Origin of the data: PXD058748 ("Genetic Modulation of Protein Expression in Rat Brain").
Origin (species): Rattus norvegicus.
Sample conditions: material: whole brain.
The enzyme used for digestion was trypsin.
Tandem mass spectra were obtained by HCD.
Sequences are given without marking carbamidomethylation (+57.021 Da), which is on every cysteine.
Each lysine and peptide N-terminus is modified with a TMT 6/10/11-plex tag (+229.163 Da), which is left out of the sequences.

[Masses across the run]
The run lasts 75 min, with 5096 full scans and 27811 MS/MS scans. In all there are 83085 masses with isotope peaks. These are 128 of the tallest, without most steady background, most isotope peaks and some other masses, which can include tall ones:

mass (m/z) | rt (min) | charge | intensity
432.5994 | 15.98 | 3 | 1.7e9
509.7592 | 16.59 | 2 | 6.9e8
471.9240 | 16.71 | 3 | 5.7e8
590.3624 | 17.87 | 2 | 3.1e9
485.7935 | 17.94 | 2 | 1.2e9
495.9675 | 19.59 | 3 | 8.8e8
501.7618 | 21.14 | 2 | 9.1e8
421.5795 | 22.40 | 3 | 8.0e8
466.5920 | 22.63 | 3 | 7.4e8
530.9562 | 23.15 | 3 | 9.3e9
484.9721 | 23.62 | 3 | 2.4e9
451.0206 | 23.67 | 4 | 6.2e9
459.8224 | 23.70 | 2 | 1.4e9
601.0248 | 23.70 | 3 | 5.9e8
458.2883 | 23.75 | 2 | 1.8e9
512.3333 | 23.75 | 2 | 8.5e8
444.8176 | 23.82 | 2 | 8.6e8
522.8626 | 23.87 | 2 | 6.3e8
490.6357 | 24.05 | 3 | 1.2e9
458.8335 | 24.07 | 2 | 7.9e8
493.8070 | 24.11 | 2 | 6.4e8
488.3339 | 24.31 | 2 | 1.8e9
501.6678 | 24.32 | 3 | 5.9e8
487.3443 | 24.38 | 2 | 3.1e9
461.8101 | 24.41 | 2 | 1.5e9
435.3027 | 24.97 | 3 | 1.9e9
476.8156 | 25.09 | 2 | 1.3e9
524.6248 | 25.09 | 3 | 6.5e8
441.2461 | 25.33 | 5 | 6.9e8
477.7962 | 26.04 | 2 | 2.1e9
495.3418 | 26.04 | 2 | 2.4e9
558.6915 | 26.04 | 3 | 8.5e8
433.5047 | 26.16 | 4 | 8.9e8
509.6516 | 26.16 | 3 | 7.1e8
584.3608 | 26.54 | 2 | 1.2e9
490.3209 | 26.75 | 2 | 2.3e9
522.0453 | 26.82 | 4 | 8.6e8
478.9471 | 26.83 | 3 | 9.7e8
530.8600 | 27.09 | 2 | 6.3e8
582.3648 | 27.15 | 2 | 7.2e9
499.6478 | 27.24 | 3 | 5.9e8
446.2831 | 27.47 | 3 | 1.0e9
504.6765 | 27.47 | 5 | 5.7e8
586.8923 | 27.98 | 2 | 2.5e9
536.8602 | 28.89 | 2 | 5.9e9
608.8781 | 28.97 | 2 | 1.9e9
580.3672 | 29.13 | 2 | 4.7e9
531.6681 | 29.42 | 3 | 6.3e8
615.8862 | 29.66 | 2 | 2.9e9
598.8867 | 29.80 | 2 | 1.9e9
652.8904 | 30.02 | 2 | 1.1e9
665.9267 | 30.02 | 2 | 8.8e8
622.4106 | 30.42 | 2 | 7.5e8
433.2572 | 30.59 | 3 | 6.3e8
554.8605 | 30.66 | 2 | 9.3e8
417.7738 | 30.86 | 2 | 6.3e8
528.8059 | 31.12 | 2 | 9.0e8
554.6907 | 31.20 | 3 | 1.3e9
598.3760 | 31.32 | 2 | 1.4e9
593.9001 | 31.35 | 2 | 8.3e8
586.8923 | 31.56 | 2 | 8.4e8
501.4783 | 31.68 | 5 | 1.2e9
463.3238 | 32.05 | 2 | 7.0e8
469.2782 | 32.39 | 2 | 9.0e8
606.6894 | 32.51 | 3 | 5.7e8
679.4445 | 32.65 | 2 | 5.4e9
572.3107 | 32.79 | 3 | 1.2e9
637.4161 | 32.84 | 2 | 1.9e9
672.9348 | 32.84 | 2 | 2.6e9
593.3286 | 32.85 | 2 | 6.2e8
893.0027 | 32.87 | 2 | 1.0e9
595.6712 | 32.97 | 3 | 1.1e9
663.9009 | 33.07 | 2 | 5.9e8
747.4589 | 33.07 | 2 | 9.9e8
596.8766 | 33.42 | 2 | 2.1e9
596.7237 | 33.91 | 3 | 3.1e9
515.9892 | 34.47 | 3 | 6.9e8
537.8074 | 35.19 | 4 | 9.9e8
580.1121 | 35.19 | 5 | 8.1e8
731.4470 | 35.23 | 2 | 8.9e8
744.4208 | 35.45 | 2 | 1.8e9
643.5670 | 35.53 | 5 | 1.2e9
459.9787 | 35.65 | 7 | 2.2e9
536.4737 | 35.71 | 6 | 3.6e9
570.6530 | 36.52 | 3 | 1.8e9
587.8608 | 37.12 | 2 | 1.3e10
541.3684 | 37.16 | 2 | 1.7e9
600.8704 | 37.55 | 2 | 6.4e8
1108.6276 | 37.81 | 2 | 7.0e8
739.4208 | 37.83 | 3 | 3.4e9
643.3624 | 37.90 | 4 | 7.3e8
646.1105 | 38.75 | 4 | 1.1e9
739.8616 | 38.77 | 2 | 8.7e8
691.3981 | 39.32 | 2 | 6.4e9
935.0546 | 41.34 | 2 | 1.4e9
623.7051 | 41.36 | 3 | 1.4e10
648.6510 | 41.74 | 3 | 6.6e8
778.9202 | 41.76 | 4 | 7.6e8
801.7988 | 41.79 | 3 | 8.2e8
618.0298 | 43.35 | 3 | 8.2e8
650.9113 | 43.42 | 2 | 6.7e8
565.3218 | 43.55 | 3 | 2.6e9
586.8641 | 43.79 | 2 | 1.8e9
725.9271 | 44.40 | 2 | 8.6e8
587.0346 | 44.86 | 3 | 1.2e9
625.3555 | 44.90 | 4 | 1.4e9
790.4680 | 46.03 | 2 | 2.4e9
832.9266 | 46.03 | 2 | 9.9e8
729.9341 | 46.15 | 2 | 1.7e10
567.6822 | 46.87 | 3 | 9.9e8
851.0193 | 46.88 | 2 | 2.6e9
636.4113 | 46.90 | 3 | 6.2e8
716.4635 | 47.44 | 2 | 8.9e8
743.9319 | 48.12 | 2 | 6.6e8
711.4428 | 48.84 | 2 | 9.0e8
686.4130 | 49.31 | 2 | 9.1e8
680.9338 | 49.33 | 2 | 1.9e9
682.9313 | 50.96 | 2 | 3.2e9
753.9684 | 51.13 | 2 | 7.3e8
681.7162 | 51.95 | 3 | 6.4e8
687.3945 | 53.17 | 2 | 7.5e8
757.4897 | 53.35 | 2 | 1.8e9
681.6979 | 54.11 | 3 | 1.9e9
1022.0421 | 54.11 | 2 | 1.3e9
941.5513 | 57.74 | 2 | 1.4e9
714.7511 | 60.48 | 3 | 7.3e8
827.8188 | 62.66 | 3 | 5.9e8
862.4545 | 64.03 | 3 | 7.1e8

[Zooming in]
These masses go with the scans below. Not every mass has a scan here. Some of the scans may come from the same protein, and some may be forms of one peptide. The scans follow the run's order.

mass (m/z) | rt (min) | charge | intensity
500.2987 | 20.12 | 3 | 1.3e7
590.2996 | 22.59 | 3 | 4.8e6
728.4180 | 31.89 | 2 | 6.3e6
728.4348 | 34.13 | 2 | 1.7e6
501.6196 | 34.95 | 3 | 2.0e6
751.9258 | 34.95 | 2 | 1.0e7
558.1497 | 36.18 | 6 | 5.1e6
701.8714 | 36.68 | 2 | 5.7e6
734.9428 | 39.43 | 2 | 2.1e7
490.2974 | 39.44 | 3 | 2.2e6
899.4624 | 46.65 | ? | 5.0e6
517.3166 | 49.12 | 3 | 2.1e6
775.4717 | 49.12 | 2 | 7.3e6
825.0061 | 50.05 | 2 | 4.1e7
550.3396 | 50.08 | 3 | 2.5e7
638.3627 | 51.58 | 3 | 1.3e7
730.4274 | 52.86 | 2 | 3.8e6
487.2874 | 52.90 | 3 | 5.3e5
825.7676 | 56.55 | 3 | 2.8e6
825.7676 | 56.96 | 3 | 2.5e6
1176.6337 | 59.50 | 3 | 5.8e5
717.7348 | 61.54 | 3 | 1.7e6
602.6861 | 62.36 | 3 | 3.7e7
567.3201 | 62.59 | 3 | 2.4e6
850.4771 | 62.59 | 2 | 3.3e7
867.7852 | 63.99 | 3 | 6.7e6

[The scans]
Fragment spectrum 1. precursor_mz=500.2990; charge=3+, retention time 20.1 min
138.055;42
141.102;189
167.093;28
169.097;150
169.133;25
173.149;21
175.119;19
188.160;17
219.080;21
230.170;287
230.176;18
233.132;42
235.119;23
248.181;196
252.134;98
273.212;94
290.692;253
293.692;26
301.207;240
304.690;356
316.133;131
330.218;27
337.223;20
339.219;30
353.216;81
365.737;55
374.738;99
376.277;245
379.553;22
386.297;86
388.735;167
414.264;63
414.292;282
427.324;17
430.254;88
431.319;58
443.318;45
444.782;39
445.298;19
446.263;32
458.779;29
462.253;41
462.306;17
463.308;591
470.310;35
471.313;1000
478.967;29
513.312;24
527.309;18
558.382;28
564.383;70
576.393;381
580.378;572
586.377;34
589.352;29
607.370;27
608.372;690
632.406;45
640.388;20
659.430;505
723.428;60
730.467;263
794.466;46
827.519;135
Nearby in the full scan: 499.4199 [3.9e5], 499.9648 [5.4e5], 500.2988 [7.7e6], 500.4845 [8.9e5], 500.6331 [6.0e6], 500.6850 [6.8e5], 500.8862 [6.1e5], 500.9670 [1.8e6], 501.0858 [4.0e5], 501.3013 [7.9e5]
Annotated peaks:
y1 +K 376.277
y2 +S 463.308
y3 +L 576.393
y4 +M[Oxidation] 723.428
y5 +A 794.466
y6^2+ +P 446.263
b1 +A 301.207
b2 +L 414.292
b3 +G 471.313
b4 +H 608.372
b4^2+ 304.690
b5^2+ +P 353.216
b6^2+ +A 388.735
b7^2+ +M[Oxidation] 462.253
y2-H2O 445.298
y3-H2O 558.382
y4-CH4SO 659.430
y5-CH4SO 730.467
y6-CH4SO 827.519
y6-CH4SO^2+ 414.264
a1 273.212
a2 386.297
a3 443.318
a4 580.378
p-CH4SO^3+ 478.967
PA-CO internal 141.102
PA internal 169.097
AM[Oxidation] internal 219.080
HP internal 235.119
PAM[Oxidation] internal 316.133
intact tag 230.170
Plausible peptides:
* ALGHPAM[Oxidation]LSK [very high, 99%]
From: ubiquitinyl hydrolase 1 (Usp9x, A0A0G2K2C7)

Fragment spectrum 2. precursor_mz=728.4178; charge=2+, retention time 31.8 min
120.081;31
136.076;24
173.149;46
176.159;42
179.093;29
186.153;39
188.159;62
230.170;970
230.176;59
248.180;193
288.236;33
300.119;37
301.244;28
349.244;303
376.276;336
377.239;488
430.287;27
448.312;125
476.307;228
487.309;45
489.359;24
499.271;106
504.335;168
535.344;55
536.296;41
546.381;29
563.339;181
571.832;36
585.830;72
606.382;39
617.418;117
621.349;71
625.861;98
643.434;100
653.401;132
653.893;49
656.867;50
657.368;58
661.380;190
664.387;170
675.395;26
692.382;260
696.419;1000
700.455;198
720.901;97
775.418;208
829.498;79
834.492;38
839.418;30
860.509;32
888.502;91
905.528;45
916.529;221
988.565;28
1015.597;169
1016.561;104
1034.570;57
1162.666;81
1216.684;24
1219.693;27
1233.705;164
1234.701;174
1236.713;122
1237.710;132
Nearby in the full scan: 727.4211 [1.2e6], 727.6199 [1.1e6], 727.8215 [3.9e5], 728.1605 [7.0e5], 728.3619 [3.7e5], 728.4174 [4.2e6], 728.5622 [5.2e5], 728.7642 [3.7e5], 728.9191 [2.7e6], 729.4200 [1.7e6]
Annotated peaks:
y1 +K 376.276
y2 +Q 504.335
y3 +L 617.418
b1 +F 377.239
b2 +V 476.307
b3 +S 563.339
b4 +E 692.382
b5 +M[Oxidation] 839.418
y2-NH3 487.309
y4-CH4SO 700.455
y5-CH4SO 829.498
y6-CH4SO 916.529
y7-CH4SO 1015.597
b5-CH4SO 775.418
b6-CH4SO 888.502
b7-CH4SO 1016.561
a1 349.244
a2 448.312
a3 535.344
a4 664.387
p-CH4SO^2+ 696.419
Imm-F 120.081
intact tag 230.170
Plausible peptides:
* FVSEM[Oxidation]LQK [very high, 99%]
From: Guanine deaminase (Gda, Q9WTT6)

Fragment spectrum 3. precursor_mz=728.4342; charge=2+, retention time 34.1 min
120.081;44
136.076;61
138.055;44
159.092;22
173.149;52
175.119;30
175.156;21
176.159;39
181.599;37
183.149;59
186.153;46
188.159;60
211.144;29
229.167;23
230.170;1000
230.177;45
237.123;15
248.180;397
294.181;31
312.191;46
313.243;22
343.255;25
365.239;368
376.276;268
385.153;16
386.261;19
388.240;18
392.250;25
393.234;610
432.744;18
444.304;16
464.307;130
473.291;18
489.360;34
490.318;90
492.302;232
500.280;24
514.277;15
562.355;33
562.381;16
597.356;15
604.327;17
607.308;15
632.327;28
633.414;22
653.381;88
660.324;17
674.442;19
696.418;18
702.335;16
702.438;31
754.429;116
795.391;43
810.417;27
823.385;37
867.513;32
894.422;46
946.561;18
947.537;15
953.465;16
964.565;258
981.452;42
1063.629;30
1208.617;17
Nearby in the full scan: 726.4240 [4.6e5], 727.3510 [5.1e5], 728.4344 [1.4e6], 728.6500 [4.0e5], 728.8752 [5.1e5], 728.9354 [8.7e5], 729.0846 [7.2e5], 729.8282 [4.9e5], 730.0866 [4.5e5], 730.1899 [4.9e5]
Annotated peaks:
y1 +K 376.276
y2 +N 490.318
y3 +Y 653.381
y4 +T 754.429
y5 +L 867.513
y6 +P 964.565
y7 +V 1063.629
b1 +Y 393.234
b2 +V 492.302
b4 +PL 702.438
y2-NH3 473.291
y6-H2O 946.561
y6-NH3 947.537
a1 365.239
a2 464.307
a4 674.442
PL-CO internal 183.149
PL internal 211.144
PLT-H2O internal 294.181
PLT internal 312.191
Imm-Y 136.076
intact tag 230.170
Plausible peptides:
* YVPLTYNK [very high, 99%]
From: Sodium- and chloride-dependent taurine transporter (Slc6a6, P31643)

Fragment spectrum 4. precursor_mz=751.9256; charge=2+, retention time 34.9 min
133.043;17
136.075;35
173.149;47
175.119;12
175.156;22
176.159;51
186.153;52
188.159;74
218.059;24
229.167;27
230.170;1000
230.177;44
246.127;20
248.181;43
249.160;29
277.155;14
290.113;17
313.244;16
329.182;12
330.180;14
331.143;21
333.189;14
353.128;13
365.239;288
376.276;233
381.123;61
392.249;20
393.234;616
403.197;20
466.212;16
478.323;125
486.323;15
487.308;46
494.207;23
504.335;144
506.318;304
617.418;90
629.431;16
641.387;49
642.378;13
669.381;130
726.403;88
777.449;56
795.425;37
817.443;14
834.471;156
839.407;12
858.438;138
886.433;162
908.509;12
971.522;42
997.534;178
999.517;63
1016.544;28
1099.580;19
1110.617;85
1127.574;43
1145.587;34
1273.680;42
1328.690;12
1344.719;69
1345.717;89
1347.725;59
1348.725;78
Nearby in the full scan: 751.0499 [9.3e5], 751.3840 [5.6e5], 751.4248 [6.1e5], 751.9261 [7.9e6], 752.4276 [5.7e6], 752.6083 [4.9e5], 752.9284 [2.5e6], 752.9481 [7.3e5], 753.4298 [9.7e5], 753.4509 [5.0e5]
Annotated peaks:
y1 +K 376.276
y2 +Q 504.335
y3 +L 617.418
y4 +C 777.449
y5 +G 834.471
y6 +Y 997.534
y7 +I 1110.617
b1 +Y 393.234
b2 +I 506.318
b3 +Y 669.381
b4 +G 726.403
b5 +C 886.433
b6 +L 999.517
b7 +Q 1127.574
y2-H2O 486.323
y2-NH3 487.308
y5-NH3 817.443
a1 365.239
a2 478.323
a3 641.387
a5 858.438
a6 971.522
a7 1099.580
GC internal 218.059
IY-CO internal 249.160
IY internal 277.155
GCL internal 331.143
YGC internal 381.123
IYGC internal 494.207
Imm-C(cam) 133.043
Imm-Y 136.075
intact tag 230.170
Plausible peptides:
* YIYGCLQK [very high, 99%]
From: Ras GTPase-activating protein 1 (Rasa1, P50904)

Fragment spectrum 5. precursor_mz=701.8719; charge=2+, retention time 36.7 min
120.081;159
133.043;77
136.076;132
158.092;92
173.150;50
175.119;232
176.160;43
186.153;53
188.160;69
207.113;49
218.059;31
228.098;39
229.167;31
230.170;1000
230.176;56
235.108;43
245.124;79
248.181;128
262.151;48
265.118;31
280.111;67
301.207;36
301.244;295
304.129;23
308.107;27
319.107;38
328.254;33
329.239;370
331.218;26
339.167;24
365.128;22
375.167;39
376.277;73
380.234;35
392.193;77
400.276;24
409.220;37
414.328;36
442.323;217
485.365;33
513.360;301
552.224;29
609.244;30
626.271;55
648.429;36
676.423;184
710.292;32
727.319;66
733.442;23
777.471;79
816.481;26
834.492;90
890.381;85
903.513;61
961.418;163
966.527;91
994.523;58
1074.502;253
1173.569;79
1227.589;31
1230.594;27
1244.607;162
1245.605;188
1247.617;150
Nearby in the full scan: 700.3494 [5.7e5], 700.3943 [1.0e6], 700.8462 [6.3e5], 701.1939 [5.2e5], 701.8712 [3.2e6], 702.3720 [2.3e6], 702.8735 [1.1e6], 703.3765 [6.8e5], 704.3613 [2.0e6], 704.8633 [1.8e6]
Annotated peaks:
y1 +R 175.119
y2 +S 262.151
y3 +F 409.220
y5 +GC 626.271
y6 +T 727.319
y7 +Y 890.381
y8 +A 961.418
y9 +L 1074.502
b1 +V 329.239
b2 +L 442.323
b3 +A 513.360
b4 +Y 676.423
b5 +T 777.471
b6 +G 834.492
b7 +C 994.523
y1-NH3 158.092
y2-NH3 245.124
y3-NH3 392.193
y4-NH3 552.224
y5-NH3 609.244
y6-NH3 710.292
b6-H2O 816.481
a1 301.244
a2 414.328
a3 485.365
a4 648.429
a7 966.527
AY-CO internal 207.113
GC internal 218.059
AY internal 235.108
YT internal 265.118
CF-CO internal 280.111
CF internal 308.107
TGC internal 319.107
GCF internal 365.128
Imm-F 120.081
Imm-C(cam) 133.043
Imm-Y 136.076
intact tag 230.170
Plausible peptides:
* VLAYTGCFSR [very high, 99%]
From: ubiquitinyl hydrolase 1 (Usp32, A0ABK0LXJ2)

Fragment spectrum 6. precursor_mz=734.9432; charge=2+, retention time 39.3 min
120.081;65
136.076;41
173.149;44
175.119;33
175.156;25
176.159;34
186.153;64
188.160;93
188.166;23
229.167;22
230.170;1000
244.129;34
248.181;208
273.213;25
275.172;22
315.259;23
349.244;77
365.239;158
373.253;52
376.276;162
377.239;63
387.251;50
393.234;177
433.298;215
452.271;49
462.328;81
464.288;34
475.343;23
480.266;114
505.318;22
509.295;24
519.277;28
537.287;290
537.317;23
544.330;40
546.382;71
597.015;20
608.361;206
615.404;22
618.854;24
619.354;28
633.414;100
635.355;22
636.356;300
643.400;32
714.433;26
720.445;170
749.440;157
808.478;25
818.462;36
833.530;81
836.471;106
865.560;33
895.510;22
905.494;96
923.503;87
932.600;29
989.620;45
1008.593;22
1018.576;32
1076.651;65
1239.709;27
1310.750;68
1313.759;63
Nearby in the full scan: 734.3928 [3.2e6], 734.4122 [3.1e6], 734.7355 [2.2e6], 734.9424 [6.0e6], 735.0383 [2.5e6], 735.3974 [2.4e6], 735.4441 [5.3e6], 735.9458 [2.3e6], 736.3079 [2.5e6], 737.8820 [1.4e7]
Annotated peaks:
y1 +K 376.276
y2 +G 433.298
y3 +I 546.382
y4 +S 633.414
y5 +S 720.445
y6 +L 833.530
y7 +V 932.600
y8 +G 989.620
y9 +S 1076.651
b1 +Y 393.234
b2 +S 480.266
b3 +G 537.287
b4 +V 636.356
b5 +L 749.440
b6 +S 836.471
b7 +S 923.503
y4-H2O 615.404
b3-H2O 519.277
b6-H2O 818.462
b7-H2O 905.494
b8-H2O 1018.576
a1 365.239
a2 452.271
a3 509.295
a4 608.361
a6 808.478
a7 895.510
SGV internal 244.129
Imm-Y 136.076
intact tag 230.170
Plausible peptides:
* YSGVLSSIGK [very high, 99%]
From: Mitochondrial carrier homolog 1 (Mtch1, B0BN30)

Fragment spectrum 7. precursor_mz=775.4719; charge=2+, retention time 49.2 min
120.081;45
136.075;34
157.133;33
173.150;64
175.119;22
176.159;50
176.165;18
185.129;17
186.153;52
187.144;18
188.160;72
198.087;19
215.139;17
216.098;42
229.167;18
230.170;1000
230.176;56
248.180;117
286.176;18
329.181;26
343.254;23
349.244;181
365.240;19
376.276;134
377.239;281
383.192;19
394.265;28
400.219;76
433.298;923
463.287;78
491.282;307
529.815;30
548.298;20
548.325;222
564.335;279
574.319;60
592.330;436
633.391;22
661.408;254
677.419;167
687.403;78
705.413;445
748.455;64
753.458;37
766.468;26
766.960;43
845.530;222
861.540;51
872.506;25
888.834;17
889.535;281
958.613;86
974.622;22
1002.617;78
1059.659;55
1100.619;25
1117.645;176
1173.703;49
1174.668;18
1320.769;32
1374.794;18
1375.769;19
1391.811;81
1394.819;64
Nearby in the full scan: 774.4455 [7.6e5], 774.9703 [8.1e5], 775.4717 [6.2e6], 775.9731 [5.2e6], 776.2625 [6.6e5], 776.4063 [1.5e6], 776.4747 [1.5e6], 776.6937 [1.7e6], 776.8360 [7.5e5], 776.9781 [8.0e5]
Annotated peaks:
y1 +K 376.276
y2 +G 433.298
y3 +D 548.325
y4 +I 661.408
y6 +AI 845.530
y7 +L 958.613
y8 +T 1059.659
y9 +N 1173.703
b1 +F 377.239
b2 +N 491.282
b3 +T 592.330
b4 +L 705.413
b6 +AI 889.535
b7 +I 1002.617
b8 +D 1117.645
b9 +G 1174.668
b3-H2O 574.319
b4-H2O 687.403
b6-NH3 872.506
b8-NH3 1100.619
a1 349.244
a2 463.287
a3 564.335
a4 677.419
a6 861.540
a7 974.622
p-H2O^2+ 766.468
p-NH3^2+ 766.960
LA-CO internal 157.133
LA internal 185.129
TL-CO internal 187.144
NT-H2O internal 198.087
TL internal 215.139
NT internal 216.098
TLA internal 286.176
NTL internal 329.181
NTLA internal 400.219
Imm-F 120.081
intact tag 230.170
Plausible peptides:
* FNTLAIIDGK [very high, 99%]
From: Phosphatidylinositol-3,4,5-trisphosphate-dependent Rac exchange factor 2 (Prex2, A0ABK0L6V7)

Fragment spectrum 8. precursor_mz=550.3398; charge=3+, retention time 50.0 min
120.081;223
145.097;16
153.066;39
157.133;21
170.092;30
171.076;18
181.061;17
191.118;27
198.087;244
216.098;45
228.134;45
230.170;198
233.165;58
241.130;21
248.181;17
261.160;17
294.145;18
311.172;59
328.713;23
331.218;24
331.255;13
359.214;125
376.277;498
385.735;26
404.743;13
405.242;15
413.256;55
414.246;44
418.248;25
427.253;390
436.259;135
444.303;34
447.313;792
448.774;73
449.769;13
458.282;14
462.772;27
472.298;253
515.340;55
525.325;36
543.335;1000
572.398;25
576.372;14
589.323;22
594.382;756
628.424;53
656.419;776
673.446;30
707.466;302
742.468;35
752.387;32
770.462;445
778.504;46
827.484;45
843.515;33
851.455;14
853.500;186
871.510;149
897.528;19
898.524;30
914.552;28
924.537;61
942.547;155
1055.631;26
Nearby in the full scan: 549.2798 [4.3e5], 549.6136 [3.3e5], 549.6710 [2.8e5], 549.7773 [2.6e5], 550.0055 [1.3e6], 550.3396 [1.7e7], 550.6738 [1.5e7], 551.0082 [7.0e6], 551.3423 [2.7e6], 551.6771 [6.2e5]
Annotated peaks:
y1 +K 376.277
y2 +A 447.313
y3 +F 594.382
y4 +L 707.466
y5 +A 778.504
b1 +E 359.214
b2 +L 472.298
b3 +A 543.335
b4 +L 656.419
b5 +N 770.462
b6 +T 871.510
b7 +A 942.547
b8 +L 1055.631
y3-H2O 576.372
b3-H2O 525.325
b6-H2O 853.500
b7-H2O 924.537
a1 331.218
a2 444.303
a3 515.340
a4 628.424
a5 742.468
a6 843.515
a7 914.552
NT-H2O internal 198.087
NT internal 216.098
LN internal 228.134
LF-CO internal 233.165
LF internal 261.160
Imm-F 120.081
intact tag 230.170
Plausible peptides:
* ELALNTALFAK [very high, 99%]
From: Sorting nexin-1 (Snx1, Q99N27)

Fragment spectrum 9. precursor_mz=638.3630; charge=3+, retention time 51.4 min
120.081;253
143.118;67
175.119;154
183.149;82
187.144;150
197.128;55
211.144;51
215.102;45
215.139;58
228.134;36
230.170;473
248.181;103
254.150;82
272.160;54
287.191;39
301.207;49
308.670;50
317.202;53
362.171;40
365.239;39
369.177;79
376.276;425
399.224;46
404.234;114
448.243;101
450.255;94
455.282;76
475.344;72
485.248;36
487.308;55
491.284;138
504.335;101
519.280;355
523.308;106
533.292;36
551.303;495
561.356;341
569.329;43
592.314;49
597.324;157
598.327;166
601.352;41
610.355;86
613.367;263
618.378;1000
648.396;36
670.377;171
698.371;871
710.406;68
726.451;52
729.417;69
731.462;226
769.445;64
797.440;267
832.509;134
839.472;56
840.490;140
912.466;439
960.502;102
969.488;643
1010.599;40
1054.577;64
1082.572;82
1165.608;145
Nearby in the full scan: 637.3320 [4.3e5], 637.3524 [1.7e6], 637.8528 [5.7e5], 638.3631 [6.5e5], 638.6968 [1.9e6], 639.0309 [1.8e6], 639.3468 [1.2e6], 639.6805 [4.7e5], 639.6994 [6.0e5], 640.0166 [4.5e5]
Annotated peaks:
y1 +R 175.119
y5 613.367
y6 +L 726.451
y7 +N 840.490
y9 +GI 1010.599
b1 +A 301.207
b2 +M[Oxidation] 448.243
b3 +A 519.280
b5 +PL 729.417
b8 +SSG 960.502
b3-CH4SO 455.282
b4-H2O 598.327
a3 491.284
intact tag 230.170
Plausible peptides:
* AM[Oxidation]APLSSGINLPLLDR [very high, 99%]
From: receptor protein-tyrosine kinase (Ephb2, F1MAJ0)
Probable second peptide in the scan: SSFFVNGLTLGGQK [z=3] - y1 376.276, b2 404.234, y2 504.335, b3 551.303, y3 561.356, y4 618.378, b4 698.371, y5 731.462, b5 797.440, y6 832.509

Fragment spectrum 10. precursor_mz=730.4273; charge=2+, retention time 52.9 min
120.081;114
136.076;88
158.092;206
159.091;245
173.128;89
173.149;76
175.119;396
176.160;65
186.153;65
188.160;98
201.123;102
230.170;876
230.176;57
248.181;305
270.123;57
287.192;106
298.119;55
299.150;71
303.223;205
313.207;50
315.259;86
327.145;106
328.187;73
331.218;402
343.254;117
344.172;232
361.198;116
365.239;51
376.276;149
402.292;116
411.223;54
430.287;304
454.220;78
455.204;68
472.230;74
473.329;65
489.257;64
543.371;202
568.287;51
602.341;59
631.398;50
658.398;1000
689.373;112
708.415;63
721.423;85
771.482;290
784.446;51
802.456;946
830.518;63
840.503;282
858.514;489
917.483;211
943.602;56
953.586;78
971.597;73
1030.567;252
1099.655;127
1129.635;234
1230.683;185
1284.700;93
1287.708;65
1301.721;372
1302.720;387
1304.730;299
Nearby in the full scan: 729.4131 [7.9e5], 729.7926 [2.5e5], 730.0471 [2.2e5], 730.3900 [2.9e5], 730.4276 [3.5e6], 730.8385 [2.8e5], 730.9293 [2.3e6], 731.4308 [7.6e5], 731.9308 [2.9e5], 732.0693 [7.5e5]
Annotated peaks:
y1 +R 175.119
y2 +W 361.198
y3 +Q 489.257
y4 +L 602.341
y5 +S 689.373
y6 +L 802.456
y7 +D 917.483
y8 +L 1030.567
y9 +V 1129.635
b1 +T 331.218
b2 +V 430.287
b3 +L 543.371
b4 +D 658.398
b5 +L 771.482
b6 +S 858.514
b7 +L 971.597
b8 +Q 1099.655
y1-NH3 158.092
y2-NH3 344.172
y3-NH3 472.230
y6-H2O 784.446
b6-H2O 840.503
b7-H2O 953.586
a1 303.223
a2 402.292
a6 830.518
a7 943.602
p-H2O^2+ 721.423
LS-CO internal 173.128
LS internal 201.123
VLD internal 328.187
Imm-W 159.091
intact tag 230.170
Plausible peptides:
* TVLDLSLQWR [very high, 99%]
From: Tether containing UBX domain for GLUT4 (Aspscr1, A6HLH6)

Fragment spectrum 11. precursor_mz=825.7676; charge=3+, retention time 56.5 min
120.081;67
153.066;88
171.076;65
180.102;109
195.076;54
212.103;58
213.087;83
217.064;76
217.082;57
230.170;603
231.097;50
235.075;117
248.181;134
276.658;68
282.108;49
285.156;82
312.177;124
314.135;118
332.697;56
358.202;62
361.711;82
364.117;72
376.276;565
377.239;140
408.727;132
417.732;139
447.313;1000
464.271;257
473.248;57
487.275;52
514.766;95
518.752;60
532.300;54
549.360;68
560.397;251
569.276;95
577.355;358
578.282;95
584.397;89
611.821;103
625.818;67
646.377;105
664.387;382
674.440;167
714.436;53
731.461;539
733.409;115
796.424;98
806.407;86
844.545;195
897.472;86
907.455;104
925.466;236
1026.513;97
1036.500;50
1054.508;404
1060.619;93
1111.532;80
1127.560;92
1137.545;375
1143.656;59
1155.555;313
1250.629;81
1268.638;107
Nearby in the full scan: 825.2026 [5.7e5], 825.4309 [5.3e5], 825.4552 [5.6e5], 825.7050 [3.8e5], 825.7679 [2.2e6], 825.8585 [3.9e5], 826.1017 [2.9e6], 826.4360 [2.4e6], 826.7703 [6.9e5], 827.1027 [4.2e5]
Annotated peaks:
y1 +K 376.276
y2 +A 447.313
y3 +I 560.397
y4 +N 674.440
y5 +G 731.461
y6 +L 844.545
y8 +SE 1060.619
b1 +F 377.239
b2 +S 464.271
b3 +L 577.355
b4 +S 664.387
b6 +CT 925.466
b7 +E 1054.508
b8 +T 1155.555
b9 +L 1268.638
y5-NH3 714.436
y9-CH4SO 1143.656
b4-H2O 646.377
b5-H2O 806.407
b6-H2O 907.455
b7-H2O 1036.500
b8-H2O 1137.545
b9-H2O 1250.629
a3 549.360
a6 897.472
a7 1026.513
a8 1127.560
TE-H2O internal 213.087
M[Oxidation]S-H2O internal 217.064
SE internal 217.082
TE internal 231.097
M[Oxidation]S internal 235.075
LGN internal 285.156
M[Oxidation]SE internal 364.117
Imm-F 120.081
intact tag 230.170
Plausible peptides:
* FSLSCTETLM[Oxidation]SELGNIAK [very high, 99%]
From: Guanine deaminase (Gda, Q9WTT6)

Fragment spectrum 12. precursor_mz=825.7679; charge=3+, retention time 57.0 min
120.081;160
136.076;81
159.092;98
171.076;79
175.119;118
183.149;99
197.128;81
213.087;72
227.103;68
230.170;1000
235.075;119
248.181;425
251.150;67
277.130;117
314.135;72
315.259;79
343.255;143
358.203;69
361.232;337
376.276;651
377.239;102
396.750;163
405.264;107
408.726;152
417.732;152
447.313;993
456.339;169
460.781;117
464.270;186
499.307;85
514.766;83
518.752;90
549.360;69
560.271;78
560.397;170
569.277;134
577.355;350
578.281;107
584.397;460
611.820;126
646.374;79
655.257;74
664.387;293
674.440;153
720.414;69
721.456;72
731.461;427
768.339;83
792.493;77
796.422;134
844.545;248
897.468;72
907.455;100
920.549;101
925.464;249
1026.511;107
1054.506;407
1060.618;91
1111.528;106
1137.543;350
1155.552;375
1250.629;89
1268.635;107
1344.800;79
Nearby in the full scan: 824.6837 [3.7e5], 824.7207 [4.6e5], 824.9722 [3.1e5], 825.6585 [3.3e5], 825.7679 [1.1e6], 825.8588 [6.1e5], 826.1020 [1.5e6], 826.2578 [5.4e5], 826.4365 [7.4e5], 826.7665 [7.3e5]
The same precursor as scan 11. Recurring here: that scan's b9, y1, y2, y3, y4, y5, y6 and y8.
Annotated peaks:
y1 +K 376.276
y2 +A 447.313
y3 +I 560.397
y4 +N 674.440
y5 +G 731.461
y6 +L 844.545
y8 +SE 1060.618
b1 +F 377.239
b2 +S 464.270
b3 +L 577.355
b4 +S 664.387
b6 +CT 925.464
b7 +E 1054.506
b8 +T 1155.552
b9 +L 1268.635
b4-H2O 646.374
b6-H2O 907.455
b8-H2O 1137.543
b9-H2O 1250.629
a3 549.360
a6 897.468
a7 1026.511
M[Oxidation]S internal 235.075
Imm-F 120.081
intact tag 230.170
Plausible peptides:
* FSLSCTETLM[Oxidation]SELGNIAK [very high, 99%]
From: Guanine deaminase (Gda, Q9WTT6)

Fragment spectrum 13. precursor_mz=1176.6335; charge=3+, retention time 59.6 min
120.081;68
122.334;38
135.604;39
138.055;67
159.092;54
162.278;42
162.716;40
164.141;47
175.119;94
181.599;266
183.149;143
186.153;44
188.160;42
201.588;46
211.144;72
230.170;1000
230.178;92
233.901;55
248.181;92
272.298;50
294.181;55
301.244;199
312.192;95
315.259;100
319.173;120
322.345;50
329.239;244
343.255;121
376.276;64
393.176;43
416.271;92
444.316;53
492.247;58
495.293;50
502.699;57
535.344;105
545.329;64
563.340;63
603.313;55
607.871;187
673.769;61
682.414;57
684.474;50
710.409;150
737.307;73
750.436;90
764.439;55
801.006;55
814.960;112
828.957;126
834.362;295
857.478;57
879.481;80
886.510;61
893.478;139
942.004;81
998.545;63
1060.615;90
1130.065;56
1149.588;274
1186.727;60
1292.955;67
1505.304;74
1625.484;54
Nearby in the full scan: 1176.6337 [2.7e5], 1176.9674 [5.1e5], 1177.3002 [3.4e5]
Annotated peaks:
y1 +R 175.119
y3 +GS 319.173
y10 1149.588
b1 +V 329.239
b2 +S 416.271
b3 +F 563.340
b4 +F 710.409
b5 +F 857.478
b6^2+ +K 607.871
b9^2+ +PSE 764.439
b10^2+ +E 828.957
b11^2+ +E 893.478
b12^2+ +P 942.004
b13^2+ +L 998.545
b3-H2O 545.329
a1 301.244
a3 535.344
a4 682.414
PLT-H2O internal 294.181
PLT internal 312.192
TYQ internal 393.176
TYQV internal 492.247
PLVAN internal 495.293
PLTYQ internal 603.313
Imm-F 120.081
intact tag 230.170
Plausible peptides:
* VSFFFKPSEEEPLVANVPLTYQVEGSR [very high, 99%]
From: Phosphatidylinositol-3,4,5-trisphosphate-dependent Rac exchange factor 2 (Prex2, A0ABK0L6V7)

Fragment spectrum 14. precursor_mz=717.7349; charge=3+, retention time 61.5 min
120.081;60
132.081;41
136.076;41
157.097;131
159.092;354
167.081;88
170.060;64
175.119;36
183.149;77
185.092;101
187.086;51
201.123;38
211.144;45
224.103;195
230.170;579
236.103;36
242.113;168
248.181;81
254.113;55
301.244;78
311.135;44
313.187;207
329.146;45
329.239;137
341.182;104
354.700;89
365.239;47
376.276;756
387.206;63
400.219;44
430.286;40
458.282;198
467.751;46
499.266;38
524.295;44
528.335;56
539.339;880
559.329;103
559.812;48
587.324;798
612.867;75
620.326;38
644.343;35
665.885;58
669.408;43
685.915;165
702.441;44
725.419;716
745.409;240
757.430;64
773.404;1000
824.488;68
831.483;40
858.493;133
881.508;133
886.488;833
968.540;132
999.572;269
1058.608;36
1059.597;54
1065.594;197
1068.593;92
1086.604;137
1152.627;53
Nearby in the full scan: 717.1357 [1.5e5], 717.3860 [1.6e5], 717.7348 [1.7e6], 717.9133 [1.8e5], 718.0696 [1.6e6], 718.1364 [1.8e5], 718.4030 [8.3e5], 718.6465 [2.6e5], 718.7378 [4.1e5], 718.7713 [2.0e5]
Annotated peaks:
y1 +K 376.276
y2 +Y 539.339
y3 +W 725.419
y4 +V 824.488
y5 +G 881.508
y6 +S 968.540
y7 +P 1065.594
y8 +S 1152.627
b1 +V 329.239
b2 +E 458.282
b3 +E 587.324
b4 +W 773.404
b5 +L 886.488
b6 +L 999.572
b7 +S 1086.604
y3-NH3^2+ 354.700
y7-H2O^2+ 524.295
b7-H2O 1068.593
a1 301.244
a2 430.286
a3 559.329
a4 745.409
a5 858.493
a7 1058.608
GV internal 157.097
SP-H2O internal 167.081
SP internal 185.092
LS internal 201.123
PSG-H2O internal 224.103
PSG internal 242.113
SPSG internal 329.146
PSGV internal 341.182
Imm-Y 136.076
Imm-W 159.092
intact tag 230.170
Plausible peptides:
* VEEWLLSPSGVWYK [very high, 99%]
From: Immunoglobulin superfamily member 3 (Igsf3, A0A8I6AJX2)

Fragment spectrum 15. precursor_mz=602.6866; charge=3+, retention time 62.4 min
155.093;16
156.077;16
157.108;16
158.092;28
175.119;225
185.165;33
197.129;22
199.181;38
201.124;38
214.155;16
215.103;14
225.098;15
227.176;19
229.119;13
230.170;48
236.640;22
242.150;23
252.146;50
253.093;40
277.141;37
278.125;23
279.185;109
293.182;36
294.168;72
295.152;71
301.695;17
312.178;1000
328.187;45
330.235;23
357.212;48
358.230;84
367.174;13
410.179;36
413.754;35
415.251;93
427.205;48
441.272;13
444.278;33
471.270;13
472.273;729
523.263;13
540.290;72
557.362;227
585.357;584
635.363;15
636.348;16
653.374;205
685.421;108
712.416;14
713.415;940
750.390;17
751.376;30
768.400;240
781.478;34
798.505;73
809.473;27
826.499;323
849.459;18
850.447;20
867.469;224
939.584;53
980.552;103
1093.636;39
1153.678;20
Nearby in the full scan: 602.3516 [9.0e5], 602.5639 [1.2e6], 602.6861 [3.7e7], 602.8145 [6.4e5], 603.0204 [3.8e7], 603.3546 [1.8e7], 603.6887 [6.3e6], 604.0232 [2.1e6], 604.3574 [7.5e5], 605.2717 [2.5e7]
Annotated peaks:
y1 +R 175.119
y2 +H 312.178
y3 +D 427.205
y4 +L 540.290
y5 +L 653.374
y6 +D 768.400
y7 +V 867.469
y8 +L 980.552
y9 +L 1093.636
b1 +Q 358.230
b2 +G 415.251
b3 +G 472.273
b4 +I 585.357
b5 +Q 713.415
b6 +L 826.499
b7 +L 939.584
b9 +VD 1153.678
y1-H2O 157.108
y1-NH3 158.092
y2-H2O 294.168
y2-NH3 295.152
y3-NH3 410.179
y4-NH3 523.263
y5-H2O 635.363
y5-NH3 636.348
y6-H2O 750.390
y6-NH3 751.376
y7-H2O 849.459
y7-NH3 850.447
b6-NH3 809.473
a1 330.235
a3 444.278
a4 557.362
a5 685.421
a6 798.505
LL-CO internal 199.181
DL-CO internal 201.124
IQ-CO internal 214.155
VD internal 215.103
DH-CO internal 225.098
LL internal 227.176
DL internal 229.119
IQ internal 242.150
DH internal 253.093
LVD internal 328.187
LLVD internal 441.272
intact tag 230.170
Plausible peptides:
* QGGIQLLVDLLDHR [very high, 99%]
From: Catenin delta-2 (Ctnnd2, O35116)

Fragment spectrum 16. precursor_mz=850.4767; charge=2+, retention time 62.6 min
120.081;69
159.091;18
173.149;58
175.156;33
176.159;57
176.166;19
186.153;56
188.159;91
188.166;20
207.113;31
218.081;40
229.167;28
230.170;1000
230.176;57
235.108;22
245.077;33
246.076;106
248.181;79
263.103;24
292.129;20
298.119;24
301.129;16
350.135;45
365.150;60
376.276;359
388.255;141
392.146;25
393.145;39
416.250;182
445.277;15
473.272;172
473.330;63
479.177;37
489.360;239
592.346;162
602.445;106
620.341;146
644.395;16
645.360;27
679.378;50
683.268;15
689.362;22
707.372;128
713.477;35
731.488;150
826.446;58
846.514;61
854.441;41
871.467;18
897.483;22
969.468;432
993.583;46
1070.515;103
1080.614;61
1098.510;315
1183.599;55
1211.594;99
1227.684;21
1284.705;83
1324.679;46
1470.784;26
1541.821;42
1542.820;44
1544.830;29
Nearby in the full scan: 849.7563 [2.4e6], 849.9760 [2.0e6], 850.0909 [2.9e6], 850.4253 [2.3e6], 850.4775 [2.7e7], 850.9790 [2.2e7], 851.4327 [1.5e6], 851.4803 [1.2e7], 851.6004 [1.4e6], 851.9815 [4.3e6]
Annotated peaks:
y1 +K 376.276
y2 +L 489.360
y3 +I 602.445
y4 +E 731.488
y5 +D 846.514
y6 +F 993.583
y7 +S 1080.614
y8 +F 1227.684
y9 +G 1284.705
b1 +W 416.250
b2 +G 473.272
b3 +F 620.341
b4 +S 707.372
b5 +F 854.441
b6 +D 969.468
b7 +E 1098.510
b8 +I 1211.594
b9 +L 1324.679
y4-H2O 713.477
b4-H2O 689.362
a1 388.255
a2 445.277
a3 592.346
a4 679.378
a5 826.446
a7 1070.515
a8 1183.599
FS-CO internal 207.113
FS internal 235.108
DE internal 245.077
FD internal 263.103
GFS internal 292.129
SFD internal 350.135
FDE internal 392.146
SFDE internal 479.177
Imm-F 120.081
Imm-W 159.091
intact tag 230.170
Plausible peptides:
* WGFSFDEILK [very high, 99%]
From: Regulator of G-protein signaling 6 (Rgs6, A0A8I6G3X7)

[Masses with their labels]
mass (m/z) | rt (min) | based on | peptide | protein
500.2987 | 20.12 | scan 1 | ALGHPAM[Oxidation]LSK | Usp9x
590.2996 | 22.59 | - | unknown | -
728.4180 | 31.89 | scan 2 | FVSEM[Oxidation]LQK | Gda
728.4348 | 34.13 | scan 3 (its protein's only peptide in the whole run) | YVPLTYNK | Slc6a6 (rests on one peptide)
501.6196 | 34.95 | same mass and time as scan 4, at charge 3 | YIYGCLQK | Rasa1
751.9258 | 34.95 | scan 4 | YIYGCLQK | Rasa1
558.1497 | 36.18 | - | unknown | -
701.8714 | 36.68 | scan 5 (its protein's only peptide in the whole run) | VLAYTGCFSR | Usp32 (rests on one peptide)
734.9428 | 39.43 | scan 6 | YSGVLSSIGK | Mtch1
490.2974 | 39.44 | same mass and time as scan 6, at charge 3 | YSGVLSSIGK | Mtch1
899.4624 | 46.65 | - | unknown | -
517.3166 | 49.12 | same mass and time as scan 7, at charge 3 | FNTLAIIDGK | Prex2
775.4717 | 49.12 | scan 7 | FNTLAIIDGK | Prex2
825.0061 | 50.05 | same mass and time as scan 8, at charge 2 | ELALNTALFAK | Snx1
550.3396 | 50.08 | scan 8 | ELALNTALFAK | Snx1
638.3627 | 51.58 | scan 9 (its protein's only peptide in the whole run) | AM[Oxidation]APLSSGINLPLLDR | Ephb2 (rests on one peptide)
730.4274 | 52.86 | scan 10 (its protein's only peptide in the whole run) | TVLDLSLQWR | Aspscr1 (rests on one peptide)
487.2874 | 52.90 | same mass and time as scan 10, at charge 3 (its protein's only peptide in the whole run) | TVLDLSLQWR | Aspscr1 (rests on one peptide)
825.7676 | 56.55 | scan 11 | FSLSCTETLM[Oxidation]SELGNIAK | Gda
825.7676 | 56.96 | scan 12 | FSLSCTETLM[Oxidation]SELGNIAK | Gda
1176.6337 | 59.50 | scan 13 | VSFFFKPSEEEPLVANVPLTYQVEGSR | Prex2
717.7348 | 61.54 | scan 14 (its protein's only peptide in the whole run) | VEEWLLSPSGVWYK | Igsf3 (rests on one peptide)
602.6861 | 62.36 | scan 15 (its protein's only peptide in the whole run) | QGGIQLLVDLLDHR | Ctnnd2 (rests on one peptide)
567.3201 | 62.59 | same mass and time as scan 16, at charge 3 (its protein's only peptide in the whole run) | WGFSFDEILK | Rgs6 (rests on one peptide)
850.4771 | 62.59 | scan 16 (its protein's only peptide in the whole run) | WGFSFDEILK | Rgs6 (rests on one peptide)
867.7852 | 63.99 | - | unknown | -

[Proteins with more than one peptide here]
- Scans 2, 11 and 12: 2 peptides of Guanine deaminase (Gda, Q9WTT6). These scans cover residues 194-201 and 214-231 of its 454 residues.
- Scans 7 and 13: 2 peptides of Phosphatidylinositol-3,4,5-trisphosphate-dependent Rac exchange factor 2 (Prex2, A0ABK0L6V7). These scans cover residues 787-796 and 1340-1366 of its 1598 residues.